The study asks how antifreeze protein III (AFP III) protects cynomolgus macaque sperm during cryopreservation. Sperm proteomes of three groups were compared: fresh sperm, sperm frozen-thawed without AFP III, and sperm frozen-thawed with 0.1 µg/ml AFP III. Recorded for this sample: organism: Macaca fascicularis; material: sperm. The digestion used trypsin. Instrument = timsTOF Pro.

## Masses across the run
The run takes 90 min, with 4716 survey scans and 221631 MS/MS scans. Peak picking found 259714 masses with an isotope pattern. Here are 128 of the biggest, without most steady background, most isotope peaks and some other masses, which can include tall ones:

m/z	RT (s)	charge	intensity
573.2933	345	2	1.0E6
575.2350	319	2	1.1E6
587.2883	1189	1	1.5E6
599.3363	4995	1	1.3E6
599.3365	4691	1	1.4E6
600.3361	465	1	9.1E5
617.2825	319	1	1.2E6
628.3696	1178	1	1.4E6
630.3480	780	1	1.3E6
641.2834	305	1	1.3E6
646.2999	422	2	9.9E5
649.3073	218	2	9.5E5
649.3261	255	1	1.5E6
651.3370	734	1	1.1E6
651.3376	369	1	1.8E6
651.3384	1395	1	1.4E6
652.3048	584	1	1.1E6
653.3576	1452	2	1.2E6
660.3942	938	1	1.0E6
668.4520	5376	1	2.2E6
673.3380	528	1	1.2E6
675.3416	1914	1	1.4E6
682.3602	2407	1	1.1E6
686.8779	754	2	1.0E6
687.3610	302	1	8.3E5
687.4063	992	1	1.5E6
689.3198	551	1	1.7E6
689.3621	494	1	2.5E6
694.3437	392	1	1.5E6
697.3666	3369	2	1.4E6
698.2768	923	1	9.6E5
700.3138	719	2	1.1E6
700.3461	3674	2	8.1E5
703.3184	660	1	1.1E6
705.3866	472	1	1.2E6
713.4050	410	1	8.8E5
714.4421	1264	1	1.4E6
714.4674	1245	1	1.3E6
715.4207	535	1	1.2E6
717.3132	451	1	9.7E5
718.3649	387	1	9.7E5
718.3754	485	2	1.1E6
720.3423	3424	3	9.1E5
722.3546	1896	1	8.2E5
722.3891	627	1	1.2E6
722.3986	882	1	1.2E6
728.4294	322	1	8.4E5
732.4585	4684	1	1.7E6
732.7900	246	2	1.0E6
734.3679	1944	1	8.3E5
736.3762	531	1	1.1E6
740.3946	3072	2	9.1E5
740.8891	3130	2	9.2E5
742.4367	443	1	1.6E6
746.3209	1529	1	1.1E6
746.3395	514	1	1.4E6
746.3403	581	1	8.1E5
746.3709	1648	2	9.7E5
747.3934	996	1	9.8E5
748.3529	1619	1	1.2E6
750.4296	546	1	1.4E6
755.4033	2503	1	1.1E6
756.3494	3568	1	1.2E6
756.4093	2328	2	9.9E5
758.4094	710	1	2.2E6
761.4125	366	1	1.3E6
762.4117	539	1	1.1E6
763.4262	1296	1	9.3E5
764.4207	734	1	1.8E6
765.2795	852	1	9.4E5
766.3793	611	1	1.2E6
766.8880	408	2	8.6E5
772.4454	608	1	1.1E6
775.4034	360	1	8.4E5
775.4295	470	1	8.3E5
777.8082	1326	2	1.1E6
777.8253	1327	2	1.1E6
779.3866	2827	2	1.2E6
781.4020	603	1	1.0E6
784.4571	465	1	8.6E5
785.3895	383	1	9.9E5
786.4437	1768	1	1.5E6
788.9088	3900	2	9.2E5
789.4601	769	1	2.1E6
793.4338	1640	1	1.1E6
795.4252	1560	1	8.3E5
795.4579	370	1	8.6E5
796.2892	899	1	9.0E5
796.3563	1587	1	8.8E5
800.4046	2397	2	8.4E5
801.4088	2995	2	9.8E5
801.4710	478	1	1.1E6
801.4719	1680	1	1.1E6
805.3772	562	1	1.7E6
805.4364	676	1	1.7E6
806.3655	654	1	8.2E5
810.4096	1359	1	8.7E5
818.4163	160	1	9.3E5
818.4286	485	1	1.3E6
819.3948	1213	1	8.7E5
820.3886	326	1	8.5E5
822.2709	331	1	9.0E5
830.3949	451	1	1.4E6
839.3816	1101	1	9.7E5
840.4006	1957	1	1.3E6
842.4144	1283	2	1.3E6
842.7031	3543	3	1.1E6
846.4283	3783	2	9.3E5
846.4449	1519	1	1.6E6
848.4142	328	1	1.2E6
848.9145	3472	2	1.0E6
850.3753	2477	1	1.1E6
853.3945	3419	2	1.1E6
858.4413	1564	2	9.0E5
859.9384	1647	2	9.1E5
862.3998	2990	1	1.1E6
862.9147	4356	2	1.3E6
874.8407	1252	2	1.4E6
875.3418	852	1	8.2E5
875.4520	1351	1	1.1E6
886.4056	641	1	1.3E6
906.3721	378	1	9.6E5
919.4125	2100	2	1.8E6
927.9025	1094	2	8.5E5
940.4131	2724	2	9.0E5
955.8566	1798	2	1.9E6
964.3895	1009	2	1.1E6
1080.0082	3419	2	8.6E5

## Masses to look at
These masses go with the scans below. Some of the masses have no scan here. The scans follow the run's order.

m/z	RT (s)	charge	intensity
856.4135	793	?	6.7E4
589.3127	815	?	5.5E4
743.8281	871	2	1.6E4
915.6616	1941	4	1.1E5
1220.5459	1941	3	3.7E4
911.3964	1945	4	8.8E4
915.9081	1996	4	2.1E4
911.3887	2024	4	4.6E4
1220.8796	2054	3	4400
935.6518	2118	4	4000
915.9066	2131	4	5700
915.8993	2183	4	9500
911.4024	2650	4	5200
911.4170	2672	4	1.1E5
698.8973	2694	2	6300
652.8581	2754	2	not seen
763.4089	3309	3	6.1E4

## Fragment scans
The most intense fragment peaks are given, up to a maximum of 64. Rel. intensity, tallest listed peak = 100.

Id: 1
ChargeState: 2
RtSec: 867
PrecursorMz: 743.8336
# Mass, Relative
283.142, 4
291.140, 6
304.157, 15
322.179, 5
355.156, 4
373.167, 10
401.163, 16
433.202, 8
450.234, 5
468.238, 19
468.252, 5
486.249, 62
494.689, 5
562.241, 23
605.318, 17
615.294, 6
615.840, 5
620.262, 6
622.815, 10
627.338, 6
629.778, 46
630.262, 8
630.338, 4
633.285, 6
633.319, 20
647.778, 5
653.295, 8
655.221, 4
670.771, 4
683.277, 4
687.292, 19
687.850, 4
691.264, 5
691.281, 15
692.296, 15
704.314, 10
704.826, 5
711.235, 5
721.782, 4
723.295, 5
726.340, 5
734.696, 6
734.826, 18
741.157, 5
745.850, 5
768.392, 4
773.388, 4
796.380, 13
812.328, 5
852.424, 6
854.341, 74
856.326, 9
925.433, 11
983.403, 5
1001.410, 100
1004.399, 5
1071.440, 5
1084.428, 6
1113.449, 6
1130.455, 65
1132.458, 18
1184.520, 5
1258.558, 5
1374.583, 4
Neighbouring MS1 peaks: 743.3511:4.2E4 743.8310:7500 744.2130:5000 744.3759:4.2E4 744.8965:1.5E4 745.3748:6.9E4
Match: LDKEFYEEEER, firm
Ion assignments:
- 304.157: y2
- 355.156: internal-DKE-H2O
- 373.167: internal-DKE
- 433.202: y3
- 468.238: b4-H2O
- 486.249: b4
- 562.241: y4
- 629.778: y9++
- 633.319: b5
- 647.778: b10-H2O++
- 687.292: y10++
- 691.281: y5
- 734.826: precursor-H2O++
- 796.380: b6
- 854.341: y6
- 925.433: b7
- 983.403: y7-H2O
- 1001.410: y7
- 1130.455: y8
- 1258.558: y9

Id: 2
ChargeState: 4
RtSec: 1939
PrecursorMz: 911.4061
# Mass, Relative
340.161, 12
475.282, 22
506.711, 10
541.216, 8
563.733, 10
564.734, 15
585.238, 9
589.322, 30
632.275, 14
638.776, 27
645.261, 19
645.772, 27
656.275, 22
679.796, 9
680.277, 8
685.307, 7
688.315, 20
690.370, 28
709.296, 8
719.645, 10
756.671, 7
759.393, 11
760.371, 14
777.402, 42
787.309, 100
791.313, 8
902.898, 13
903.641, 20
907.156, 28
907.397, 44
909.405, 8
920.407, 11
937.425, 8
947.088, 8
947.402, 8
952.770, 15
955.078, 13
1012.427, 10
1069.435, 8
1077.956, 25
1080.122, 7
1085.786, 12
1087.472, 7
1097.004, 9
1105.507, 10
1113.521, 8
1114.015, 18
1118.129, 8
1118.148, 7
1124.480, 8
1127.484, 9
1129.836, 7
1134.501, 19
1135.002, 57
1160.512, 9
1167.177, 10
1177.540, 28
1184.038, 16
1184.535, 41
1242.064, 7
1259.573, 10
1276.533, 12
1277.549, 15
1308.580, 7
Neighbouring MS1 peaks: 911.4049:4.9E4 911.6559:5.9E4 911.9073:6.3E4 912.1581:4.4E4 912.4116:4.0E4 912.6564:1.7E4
Match: C[Carbamidomethyl]IHSSAMPQNYQDSLGHEVIVN[Ammonia-loss]NQC[Carbamidomethyl]STNSLQK, speculative / C[Carbamidomethyl]IHSSAMPQNYQDSLGHEVIVNN[Ammonia-loss]QC[Carbamidomethyl]STNSLQK, speculative / C[Carbamidomethyl]IHSSAMPQNYQDSLGHEVIVNNQ[Ammonia-loss]C[Carbamidomethyl]STNSLQK, speculative
The doubt is over which residue is modified.
Ion assignments for the leading candidate:
- 340.161: internal-PQN
- 475.282: y4
- 506.711: b9++
- 563.733: b10++
- 585.238: b5
- 589.322: y5
- 638.776: y11++
- 645.261: b11++
- 656.275: b6
- 679.796: y12-NH3++
- 688.315: y12++
- 690.370: y6
- 709.296: b12++
- 756.671: b20+++
- 759.393: y7-H2O
- 760.371: y7-NH3
- 777.402: y7
- 787.309: b7
- 907.156: precursor-NH3++++
- 920.407: y8-NH3
- 937.425: y8
- 952.770: y25+++
- 1012.427: b9
- 1069.435: b19-NH3++
- 1077.956: b19++
- 1085.786: b29+++
- 1113.521: y20++
- 1114.015: y20++ iso1
- 1134.501: b20++
- 1177.540: y21++
- 1184.038: b21++
- 1184.535: b21++ iso1
- 1276.533: y11

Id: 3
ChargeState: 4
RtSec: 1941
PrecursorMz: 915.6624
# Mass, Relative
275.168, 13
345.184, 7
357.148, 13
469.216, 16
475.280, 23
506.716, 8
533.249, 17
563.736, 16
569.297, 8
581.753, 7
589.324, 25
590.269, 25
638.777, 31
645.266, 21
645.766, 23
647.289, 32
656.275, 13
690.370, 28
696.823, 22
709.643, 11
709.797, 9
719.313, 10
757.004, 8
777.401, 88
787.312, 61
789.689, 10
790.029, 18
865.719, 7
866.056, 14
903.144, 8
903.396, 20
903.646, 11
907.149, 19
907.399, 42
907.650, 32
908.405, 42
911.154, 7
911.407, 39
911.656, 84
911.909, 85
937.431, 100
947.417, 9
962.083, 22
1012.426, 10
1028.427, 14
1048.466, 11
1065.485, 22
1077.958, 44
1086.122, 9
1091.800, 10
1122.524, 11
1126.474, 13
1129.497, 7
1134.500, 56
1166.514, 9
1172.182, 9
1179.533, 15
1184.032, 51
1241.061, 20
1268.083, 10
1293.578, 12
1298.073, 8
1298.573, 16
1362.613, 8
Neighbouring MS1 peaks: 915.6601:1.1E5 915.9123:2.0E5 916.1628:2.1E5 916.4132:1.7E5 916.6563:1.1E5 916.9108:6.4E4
Match: C[Carbamidomethyl]IHSSAMPQNYQDSLGHEVIVNNQC[Carbamidomethyl]STNSLQK, firm
Ion assignments:
- 275.168: y2
- 357.148: internal-NNQ
- 469.216: y8++
- 475.280: y4
- 506.716: b9++
- 533.249: y9++
- 563.736: b10++
- 581.753: y10-NH3++
- 589.324: y5
- 590.269: y10++
- 638.777: y11-NH3++
- 645.266: b11++
- 645.766: b11++ iso1
- 647.289: y11++
- 656.275: b6
- 690.370: y6
- 696.823: y12++
- 777.401: y7
- 787.312: b7
- 789.689: b21+++
- 790.029: b21+++ iso1
- 865.719: b23+++
- 866.056: b23+++ iso1
- 908.405: b24+++
- 911.154: precursor-H2O++++
- 911.407: precursor-NH3++++
- 911.656: precursor-NH3++++ iso1
- 911.909: precursor-NH3++++ iso2
- 937.431: y8
- 1012.426: b9
- 1028.427: b18++
- 1048.466: y9-NH3
- 1065.485: y9
- 1077.958: b19++
- 1126.474: b10
- 1129.497: y30+++
- 1134.500: b20++
- 1179.533: y10
- 1184.032: b21++
- 1241.061: b22++
- 1293.578: y11
- 1298.073: b23++
- 1298.573: b23++ iso1

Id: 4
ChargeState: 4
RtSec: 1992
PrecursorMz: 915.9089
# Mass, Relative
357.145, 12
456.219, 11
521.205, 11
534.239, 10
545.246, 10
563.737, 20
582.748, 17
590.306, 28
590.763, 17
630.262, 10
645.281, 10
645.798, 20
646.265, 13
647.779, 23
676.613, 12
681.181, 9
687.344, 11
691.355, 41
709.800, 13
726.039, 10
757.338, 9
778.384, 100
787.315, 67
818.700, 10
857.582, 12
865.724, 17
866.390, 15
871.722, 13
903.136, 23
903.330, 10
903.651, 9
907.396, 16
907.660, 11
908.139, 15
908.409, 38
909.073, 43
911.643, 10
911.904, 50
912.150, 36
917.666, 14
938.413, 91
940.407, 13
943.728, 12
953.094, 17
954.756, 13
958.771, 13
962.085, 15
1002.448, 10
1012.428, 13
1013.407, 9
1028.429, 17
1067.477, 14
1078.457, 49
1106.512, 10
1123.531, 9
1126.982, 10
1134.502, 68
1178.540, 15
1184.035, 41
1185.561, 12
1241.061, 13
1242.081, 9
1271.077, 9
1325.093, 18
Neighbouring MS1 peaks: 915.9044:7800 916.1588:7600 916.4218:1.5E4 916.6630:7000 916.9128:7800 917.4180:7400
Match: C[Carbamidomethyl]IHSSAMPQNYQDSLGHEVIVNNQC[Carbamidomethyl]STN[Deamidated]SLQK, speculative / C[Carbamidomethyl]IHSSAMPQNYQDSLGHEVIVNNQC[Carbamidomethyl]STNSLQ[Deamidated]K, speculative
The doubt is over which residue is modified.
Ion assignments for the leading candidate:
- 357.145: internal-NNQ
- 456.219: internal-VNNQ
- 563.737: b10++
- 590.306: y5
- 590.763: y10++
- 645.281: b11++
- 647.779: y11++
- 691.355: y6
- 778.384: y7
- 787.315: b7
- 865.724: b23+++
- 908.409: b24+++
- 911.643: precursor-NH3++++
- 938.413: y8
- 958.771: y25+++
- 1002.448: y26+++
- 1012.428: b9
- 1028.429: b18++
- 1134.502: b20++
- 1184.035: b21++
- 1241.061: b22++
- 1325.093: y23++

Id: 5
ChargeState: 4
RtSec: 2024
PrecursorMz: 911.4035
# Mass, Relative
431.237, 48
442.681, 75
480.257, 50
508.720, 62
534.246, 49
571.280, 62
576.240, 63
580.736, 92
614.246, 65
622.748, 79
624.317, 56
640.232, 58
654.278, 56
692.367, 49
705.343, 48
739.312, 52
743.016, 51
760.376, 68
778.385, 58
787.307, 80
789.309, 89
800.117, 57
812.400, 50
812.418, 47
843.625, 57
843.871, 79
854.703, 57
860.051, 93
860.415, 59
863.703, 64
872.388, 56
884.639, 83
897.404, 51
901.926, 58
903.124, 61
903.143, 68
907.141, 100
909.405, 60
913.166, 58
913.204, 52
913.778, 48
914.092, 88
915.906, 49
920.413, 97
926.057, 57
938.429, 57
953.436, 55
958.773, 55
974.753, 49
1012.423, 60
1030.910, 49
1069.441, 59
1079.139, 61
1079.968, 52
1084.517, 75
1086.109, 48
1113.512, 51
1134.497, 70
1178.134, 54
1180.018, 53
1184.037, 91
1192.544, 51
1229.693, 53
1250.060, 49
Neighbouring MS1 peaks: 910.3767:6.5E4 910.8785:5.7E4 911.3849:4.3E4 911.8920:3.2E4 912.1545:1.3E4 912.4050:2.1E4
Match: C[Carbamidomethyl]IHSSAMPQNYQDSLGHEVIVNNQC[Carbamidomethyl]STN[Ammonia-loss]SLQK, speculative / C[Carbamidomethyl]IHSSAMPQNYQDSLGHEVIVNNQC[Carbamidomethyl]STNSLQ[Ammonia-loss]K, speculative
The doubt is over which residue is modified.
Ion assignments for the leading candidate:
- 442.681: b8++
- 760.376: y7
- 787.307: b7
- 907.141: precursor-NH3++++
- 920.413: y8
- 1012.423: b9
- 1069.441: b19-NH3++
- 1113.512: y20++
- 1134.497: b20++
- 1184.037: b21++
- 1250.060: y22-H2O++

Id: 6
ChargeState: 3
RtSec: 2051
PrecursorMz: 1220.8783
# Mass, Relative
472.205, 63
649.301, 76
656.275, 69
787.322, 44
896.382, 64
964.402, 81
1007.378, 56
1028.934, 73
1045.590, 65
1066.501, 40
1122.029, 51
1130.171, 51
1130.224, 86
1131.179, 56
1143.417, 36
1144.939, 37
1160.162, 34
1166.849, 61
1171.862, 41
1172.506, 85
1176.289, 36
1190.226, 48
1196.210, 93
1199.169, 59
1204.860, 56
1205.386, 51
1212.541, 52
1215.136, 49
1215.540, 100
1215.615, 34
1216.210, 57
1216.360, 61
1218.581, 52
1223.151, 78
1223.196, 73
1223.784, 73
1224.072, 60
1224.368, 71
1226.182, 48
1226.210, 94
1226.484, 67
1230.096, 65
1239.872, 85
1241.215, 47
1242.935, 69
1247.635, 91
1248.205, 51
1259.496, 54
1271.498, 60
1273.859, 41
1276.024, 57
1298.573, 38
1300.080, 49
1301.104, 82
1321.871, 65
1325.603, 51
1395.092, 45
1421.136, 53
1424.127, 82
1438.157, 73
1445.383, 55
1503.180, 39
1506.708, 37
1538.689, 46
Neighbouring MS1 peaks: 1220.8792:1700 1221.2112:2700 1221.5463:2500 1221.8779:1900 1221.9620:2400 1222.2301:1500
Match: C[Carbamidomethyl]IHSSAMPQNYQ[Deamidated]DSLGHEVIVNNQC[Carbamidomethyl]STNSLQK, speculative / C[Carbamidomethyl]IHSSAMPQNYQDSLGHEVIVNN[Deamidated]QC[Carbamidomethyl]STNSLQK, speculative / C[Carbamidomethyl]IHSSAMPQN[Deamidated]YQDSLGHEVIVNNQC[Carbamidomethyl]STNSLQK, speculative / C[Carbamidomethyl]IHSSAMPQ[Deamidated]NYQDSLGHEVIVNNQC[Carbamidomethyl]STNSLQK, speculative
The doubt is over which residue is modified.
Ion assignments for the leading candidate:
- 656.275: b6
- 787.322: b7
- 964.402: b17++
- 1028.934: b18++
- 1122.029: y20++
- 1271.498: b11-H2O
- 1298.573: b23++
- 1503.180: y26++
- 1538.689: y27++

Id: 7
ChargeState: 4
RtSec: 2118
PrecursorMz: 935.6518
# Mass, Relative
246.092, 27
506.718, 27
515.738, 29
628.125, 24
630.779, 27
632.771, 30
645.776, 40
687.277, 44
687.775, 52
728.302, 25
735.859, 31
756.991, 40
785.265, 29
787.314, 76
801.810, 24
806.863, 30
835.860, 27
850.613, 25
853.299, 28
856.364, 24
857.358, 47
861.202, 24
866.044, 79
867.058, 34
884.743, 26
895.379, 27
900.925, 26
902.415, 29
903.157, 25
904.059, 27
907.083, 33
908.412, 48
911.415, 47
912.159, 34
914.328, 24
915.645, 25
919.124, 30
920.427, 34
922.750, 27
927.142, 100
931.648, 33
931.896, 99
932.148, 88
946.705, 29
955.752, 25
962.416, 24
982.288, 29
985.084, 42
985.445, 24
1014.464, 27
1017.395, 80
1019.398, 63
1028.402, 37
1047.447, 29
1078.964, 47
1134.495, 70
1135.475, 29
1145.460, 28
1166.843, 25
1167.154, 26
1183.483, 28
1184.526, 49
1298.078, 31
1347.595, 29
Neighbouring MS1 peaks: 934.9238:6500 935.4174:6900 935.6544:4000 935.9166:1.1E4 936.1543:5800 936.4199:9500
Match: not identified

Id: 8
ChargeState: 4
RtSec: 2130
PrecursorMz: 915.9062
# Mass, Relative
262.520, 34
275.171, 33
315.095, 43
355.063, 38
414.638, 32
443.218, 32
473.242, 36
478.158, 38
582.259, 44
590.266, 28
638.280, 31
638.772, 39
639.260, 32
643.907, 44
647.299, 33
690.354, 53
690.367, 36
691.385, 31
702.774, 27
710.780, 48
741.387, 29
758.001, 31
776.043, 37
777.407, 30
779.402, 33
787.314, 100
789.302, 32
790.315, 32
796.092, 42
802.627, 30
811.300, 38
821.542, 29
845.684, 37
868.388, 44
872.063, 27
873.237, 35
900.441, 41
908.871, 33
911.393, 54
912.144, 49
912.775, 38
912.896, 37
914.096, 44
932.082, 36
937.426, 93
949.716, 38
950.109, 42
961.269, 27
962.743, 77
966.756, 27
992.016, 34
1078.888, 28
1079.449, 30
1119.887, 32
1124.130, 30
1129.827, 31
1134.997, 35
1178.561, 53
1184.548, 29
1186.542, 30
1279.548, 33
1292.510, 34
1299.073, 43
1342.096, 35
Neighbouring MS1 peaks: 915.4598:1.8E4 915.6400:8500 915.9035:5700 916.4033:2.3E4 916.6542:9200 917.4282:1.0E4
Match: C[Carbamidomethyl]IHSSAMPQNYQ[Deamidated]DSLGHEVIVNNQC[Carbamidomethyl]STNSLQK, speculative / C[Carbamidomethyl]IHSSAMPQN[Deamidated]YQDSLGHEVIVNNQC[Carbamidomethyl]STNSLQK, speculative / C[Carbamidomethyl]IHSSAMPQNYQDSLGHEVIVN[Deamidated]NQC[Carbamidomethyl]STNSLQK, speculative / C[Carbamidomethyl]IHSSAMPQ[Deamidated]NYQDSLGHEVIVNNQC[Carbamidomethyl]STNSLQK, speculative
The doubt is over which residue is modified.
Ion assignments for the leading candidate:
- 275.171: y2
- 443.218: internal-NSLQ
- 590.266: y10++
- 638.280: b6-H2O
- 638.772: y11-NH3++
- 647.299: y11++
- 690.367: y6
- 777.407: y7
- 787.314: b7
- 911.393: precursor-H2O++++
- 937.426: y8
- 1129.827: y30+++
- 1134.997: b20++
- 1184.548: b21++
- 1186.542: y21++

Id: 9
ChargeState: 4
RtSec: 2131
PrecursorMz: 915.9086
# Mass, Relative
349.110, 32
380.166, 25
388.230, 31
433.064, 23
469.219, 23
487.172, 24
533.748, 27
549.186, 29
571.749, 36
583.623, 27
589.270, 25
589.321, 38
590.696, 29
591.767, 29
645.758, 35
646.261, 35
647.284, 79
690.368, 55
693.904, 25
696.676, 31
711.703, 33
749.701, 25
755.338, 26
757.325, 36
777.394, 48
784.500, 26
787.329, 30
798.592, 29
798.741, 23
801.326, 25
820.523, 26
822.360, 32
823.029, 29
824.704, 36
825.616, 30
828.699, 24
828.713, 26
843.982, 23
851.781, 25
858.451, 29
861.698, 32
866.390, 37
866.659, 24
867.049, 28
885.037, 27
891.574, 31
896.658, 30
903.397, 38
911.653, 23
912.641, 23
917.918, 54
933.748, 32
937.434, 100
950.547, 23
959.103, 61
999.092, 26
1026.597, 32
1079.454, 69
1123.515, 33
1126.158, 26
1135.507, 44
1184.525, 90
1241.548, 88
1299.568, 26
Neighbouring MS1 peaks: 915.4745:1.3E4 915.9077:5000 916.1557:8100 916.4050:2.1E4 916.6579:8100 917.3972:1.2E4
Match: C[Carbamidomethyl]IHSSAMPQN[Deamidated]YQDSLGHEVIVNNQC[Carbamidomethyl]STNSLQK, speculative / C[Carbamidomethyl]IHSSAMPQ[Deamidated]NYQDSLGHEVIVNNQC[Carbamidomethyl]STNSLQK, speculative
The doubt is over which residue is modified.
Ion assignments for the leading candidate:
- 469.219: y8++
- 589.321: y5
- 645.758: b11++
- 646.261: b11++ iso1
- 647.284: y11++
- 690.368: y6
- 777.394: y7
- 911.653: precursor-NH3++++
- 937.434: y8
- 1184.525: b21++
- 1241.548: b22++

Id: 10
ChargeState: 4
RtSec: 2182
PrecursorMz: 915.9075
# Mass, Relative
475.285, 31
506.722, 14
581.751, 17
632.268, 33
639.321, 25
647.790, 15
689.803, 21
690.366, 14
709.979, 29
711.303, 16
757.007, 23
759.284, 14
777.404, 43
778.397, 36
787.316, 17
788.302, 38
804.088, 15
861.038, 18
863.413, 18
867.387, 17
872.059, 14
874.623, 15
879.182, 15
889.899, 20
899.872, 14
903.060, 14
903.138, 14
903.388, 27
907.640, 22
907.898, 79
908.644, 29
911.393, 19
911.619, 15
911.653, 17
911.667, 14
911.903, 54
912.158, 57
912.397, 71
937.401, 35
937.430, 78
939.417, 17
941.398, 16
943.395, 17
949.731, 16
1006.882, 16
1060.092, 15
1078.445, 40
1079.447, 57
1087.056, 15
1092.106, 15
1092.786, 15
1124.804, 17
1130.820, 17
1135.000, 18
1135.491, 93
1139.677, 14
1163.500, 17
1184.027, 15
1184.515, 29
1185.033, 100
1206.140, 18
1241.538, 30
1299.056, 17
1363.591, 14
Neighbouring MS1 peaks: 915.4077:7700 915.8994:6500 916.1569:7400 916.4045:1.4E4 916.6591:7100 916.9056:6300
Match: C[Carbamidomethyl]IHSSAMPQN[Deamidated]YQDSLGHEVIVNNQC[Carbamidomethyl]STNSLQK, tentative / C[Carbamidomethyl]IHSSAMPQNYQ[Deamidated]DSLGHEVIVNNQC[Carbamidomethyl]STNSLQK, speculative / C[Carbamidomethyl]IHSSAMPQ[Deamidated]NYQDSLGHEVIVNNQC[Carbamidomethyl]STNSLQK, speculative
The doubt is over which residue is modified.
Ion assignments for the leading candidate:
- 475.285: y4
- 506.722: b9++
- 581.751: y10-NH3++
- 690.366: y6
- 757.007: b20+++
- 777.404: y7
- 787.316: b7
- 911.393: precursor-H2O++++
- 911.667: precursor-NH3++++
- 937.430: y8
- 1078.445: b19++
- 1135.000: b20++
- 1184.515: b21++
- 1241.538: b22++

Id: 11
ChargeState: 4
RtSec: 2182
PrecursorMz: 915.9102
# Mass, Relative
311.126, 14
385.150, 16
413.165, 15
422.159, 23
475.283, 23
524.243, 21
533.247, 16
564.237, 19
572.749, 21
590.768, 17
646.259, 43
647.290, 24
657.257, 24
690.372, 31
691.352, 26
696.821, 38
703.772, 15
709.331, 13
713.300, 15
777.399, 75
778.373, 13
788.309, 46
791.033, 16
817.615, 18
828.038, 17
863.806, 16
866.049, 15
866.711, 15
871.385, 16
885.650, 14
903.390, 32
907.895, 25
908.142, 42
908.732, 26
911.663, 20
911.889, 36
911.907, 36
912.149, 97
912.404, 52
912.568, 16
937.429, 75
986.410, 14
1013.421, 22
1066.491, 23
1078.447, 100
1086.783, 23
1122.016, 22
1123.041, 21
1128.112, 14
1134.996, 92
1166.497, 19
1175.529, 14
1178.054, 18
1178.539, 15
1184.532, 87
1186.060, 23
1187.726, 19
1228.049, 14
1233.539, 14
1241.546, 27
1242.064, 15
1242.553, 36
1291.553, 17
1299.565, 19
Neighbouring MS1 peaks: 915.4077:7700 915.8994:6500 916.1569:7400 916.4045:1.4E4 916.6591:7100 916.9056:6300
Match: unassigned

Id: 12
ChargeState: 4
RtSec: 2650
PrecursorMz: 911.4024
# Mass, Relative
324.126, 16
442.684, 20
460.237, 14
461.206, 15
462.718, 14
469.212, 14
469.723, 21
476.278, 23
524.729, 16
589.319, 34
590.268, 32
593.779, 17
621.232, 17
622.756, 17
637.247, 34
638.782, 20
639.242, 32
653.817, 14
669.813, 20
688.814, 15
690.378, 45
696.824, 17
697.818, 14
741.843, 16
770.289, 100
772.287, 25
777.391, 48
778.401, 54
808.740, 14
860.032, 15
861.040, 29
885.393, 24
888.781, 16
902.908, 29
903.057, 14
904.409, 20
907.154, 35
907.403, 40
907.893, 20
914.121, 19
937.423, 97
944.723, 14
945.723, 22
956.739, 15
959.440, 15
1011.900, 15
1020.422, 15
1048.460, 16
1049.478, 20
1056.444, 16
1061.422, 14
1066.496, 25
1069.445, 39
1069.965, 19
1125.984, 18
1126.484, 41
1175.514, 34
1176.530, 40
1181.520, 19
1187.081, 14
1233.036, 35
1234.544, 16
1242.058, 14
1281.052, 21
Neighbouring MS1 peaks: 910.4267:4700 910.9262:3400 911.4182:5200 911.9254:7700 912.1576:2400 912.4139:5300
Match: no confident match

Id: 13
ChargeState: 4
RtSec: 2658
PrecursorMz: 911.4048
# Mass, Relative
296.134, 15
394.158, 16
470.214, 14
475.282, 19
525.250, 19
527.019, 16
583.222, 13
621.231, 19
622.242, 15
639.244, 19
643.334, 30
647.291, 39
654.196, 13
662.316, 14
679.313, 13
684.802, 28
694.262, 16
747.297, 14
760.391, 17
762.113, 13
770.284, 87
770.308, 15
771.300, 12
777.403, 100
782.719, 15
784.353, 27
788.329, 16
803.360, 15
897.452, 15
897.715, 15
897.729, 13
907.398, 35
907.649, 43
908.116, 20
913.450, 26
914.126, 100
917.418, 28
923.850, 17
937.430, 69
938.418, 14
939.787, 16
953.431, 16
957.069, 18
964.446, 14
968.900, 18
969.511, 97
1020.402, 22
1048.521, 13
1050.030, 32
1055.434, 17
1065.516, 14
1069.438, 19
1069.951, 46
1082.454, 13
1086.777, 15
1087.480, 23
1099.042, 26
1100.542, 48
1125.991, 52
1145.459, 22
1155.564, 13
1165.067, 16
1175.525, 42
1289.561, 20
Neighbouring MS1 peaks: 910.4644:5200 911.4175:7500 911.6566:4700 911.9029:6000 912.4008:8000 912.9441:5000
Match: C[Pyro-carbamidomethyl]IHSSAMPQNYQDSLGHEVIVNNQC[Carbamidomethyl]STNSLQK, speculative
Ion assignments:
- 394.158: b3
- 475.282: y4
- 621.231: b6-H2O
- 639.244: b6
- 647.291: y11++
- 760.391: y7-NH3
- 770.284: b7
- 777.403: y7
- 937.430: y8
- 964.446: y17++
- 1069.438: b19++
- 1125.991: b20++
- 1175.525: b21++
- 1289.561: b23++

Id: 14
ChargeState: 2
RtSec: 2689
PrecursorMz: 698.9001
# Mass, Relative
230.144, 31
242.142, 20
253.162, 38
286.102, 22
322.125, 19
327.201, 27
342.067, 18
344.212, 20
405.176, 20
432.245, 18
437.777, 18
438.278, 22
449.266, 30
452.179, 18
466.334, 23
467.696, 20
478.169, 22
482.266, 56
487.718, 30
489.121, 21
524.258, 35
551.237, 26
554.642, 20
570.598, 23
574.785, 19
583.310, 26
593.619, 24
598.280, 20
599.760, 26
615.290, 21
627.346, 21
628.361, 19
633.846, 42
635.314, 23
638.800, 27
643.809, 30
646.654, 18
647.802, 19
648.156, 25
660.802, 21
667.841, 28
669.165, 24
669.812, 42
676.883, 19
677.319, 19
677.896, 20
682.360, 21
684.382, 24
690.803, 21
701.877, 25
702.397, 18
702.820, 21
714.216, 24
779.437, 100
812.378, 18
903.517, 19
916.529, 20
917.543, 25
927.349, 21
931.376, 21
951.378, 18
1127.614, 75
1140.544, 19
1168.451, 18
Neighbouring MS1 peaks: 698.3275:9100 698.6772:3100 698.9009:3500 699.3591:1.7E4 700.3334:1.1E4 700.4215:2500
Match: IRPDTIIQVWR, good
Ion assignments:
- 253.162: b2-NH3
- 449.266: y7-H2O++
- 482.266: b4
- 583.310: b5
- 633.846: y10-NH3++
- 684.382: y5-NH3
- 1127.614: y9

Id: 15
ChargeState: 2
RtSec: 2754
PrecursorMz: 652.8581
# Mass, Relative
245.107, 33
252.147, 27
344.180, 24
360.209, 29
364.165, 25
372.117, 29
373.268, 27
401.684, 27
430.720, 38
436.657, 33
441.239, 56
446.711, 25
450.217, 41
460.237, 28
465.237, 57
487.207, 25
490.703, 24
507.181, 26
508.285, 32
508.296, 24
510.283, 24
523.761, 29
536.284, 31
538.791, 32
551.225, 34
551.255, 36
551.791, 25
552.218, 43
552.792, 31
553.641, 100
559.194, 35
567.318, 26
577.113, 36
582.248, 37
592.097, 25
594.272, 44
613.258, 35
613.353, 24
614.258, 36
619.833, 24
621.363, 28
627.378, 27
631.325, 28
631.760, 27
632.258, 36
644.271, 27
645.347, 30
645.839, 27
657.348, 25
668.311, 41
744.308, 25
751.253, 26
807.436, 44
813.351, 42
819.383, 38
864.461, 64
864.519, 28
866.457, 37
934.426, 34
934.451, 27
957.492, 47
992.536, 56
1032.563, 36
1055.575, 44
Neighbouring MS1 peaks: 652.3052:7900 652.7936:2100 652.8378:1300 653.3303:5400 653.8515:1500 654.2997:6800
Match: LAQQGWLGLYR, fair
Ion assignments:
- 441.239: b4
- 508.285: y4
- 621.363: y5
- 807.436: y6
- 864.461: y7
- 992.536: y8

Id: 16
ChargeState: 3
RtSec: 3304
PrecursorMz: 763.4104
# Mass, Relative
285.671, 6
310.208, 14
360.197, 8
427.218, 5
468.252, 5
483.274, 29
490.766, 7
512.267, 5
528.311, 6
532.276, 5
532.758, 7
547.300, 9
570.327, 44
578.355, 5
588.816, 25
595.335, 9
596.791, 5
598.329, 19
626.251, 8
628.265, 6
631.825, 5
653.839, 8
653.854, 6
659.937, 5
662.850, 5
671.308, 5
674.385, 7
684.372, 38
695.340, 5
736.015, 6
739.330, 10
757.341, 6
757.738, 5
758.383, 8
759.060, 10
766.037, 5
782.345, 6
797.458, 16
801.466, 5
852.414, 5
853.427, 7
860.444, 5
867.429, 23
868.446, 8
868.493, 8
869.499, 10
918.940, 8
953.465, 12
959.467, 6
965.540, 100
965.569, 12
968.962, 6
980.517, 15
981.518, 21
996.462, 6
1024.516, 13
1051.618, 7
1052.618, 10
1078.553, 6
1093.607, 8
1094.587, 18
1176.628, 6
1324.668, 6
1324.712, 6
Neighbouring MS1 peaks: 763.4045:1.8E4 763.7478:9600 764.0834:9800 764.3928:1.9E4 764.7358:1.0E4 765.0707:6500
Match: LKPC[Carbamidomethyl]DGPVLITEPALNPLANR, firm
Ion assignments:
- 285.671: y5++
- 310.208: internal-PVL
- 360.197: y3
- 483.274: y9++
- 490.766: b9++
- 547.300: b10++
- 570.327: y5
- 588.816: b11-H2O++
- 598.329: y11++
- 626.251: internal-PC[Carbamidomethyl]DGPV
- 653.839: b12-NH3++
- 671.308: b6
- 684.372: y6
- 757.738: precursor-NH3+++
- 797.458: y7
- 867.429: b8
- 868.493: y8
- 965.540: y9
- 980.517: b9
- 1093.607: b10
- 1094.587: y10
- 1176.628: b11-H2O

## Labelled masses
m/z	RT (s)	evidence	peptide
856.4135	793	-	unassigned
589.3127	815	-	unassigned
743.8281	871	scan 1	LDKEFYEEEER
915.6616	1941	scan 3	C[Carbamidomethyl]IHSSAMPQNYQDSLGHEVIVNNQC[Carbamidomethyl]STNSLQK
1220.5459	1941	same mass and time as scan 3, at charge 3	C[Carbamidomethyl]IHSSAMPQNYQDSLGHEVIVNNQC[Carbamidomethyl]STNSLQK
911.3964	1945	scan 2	C[Carbamidomethyl]IHSSAMPQNYQDSLGHEVIVN[Ammonia-loss]NQC[Carbamidomethyl]STNSLQK (only a guess)
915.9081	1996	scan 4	C[Carbamidomethyl]IHSSAMPQNYQDSLGHEVIVNNQC[Carbamidomethyl]STN[Deamidated]SLQK (only a guess)
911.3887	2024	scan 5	C[Carbamidomethyl]IHSSAMPQNYQDSLGHEVIVNNQC[Carbamidomethyl]STN[Ammonia-loss]SLQK (only a guess)
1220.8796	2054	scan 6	C[Carbamidomethyl]IHSSAMPQNYQ[Deamidated]DSLGHEVIVNNQC[Carbamidomethyl]STNSLQK (only a guess)
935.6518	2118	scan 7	unassigned
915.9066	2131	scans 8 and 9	C[Carbamidomethyl]IHSSAMPQN[Deamidated]YQDSLGHEVIVNNQC[Carbamidomethyl]STNSLQK (only a guess)
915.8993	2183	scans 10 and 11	C[Carbamidomethyl]IHSSAMPQN[Deamidated]YQDSLGHEVIVNNQC[Carbamidomethyl]STNSLQK (only a guess)
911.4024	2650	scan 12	unassigned
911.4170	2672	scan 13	C[Pyro-carbamidomethyl]IHSSAMPQNYQDSLGHEVIVNNQC[Carbamidomethyl]STNSLQK (only a guess)
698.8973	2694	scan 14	IRPDTIIQVWR
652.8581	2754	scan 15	LAQQGWLGLYR (uncertain)
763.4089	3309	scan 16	LKPC[Carbamidomethyl]DGPVLITEPALNPLANR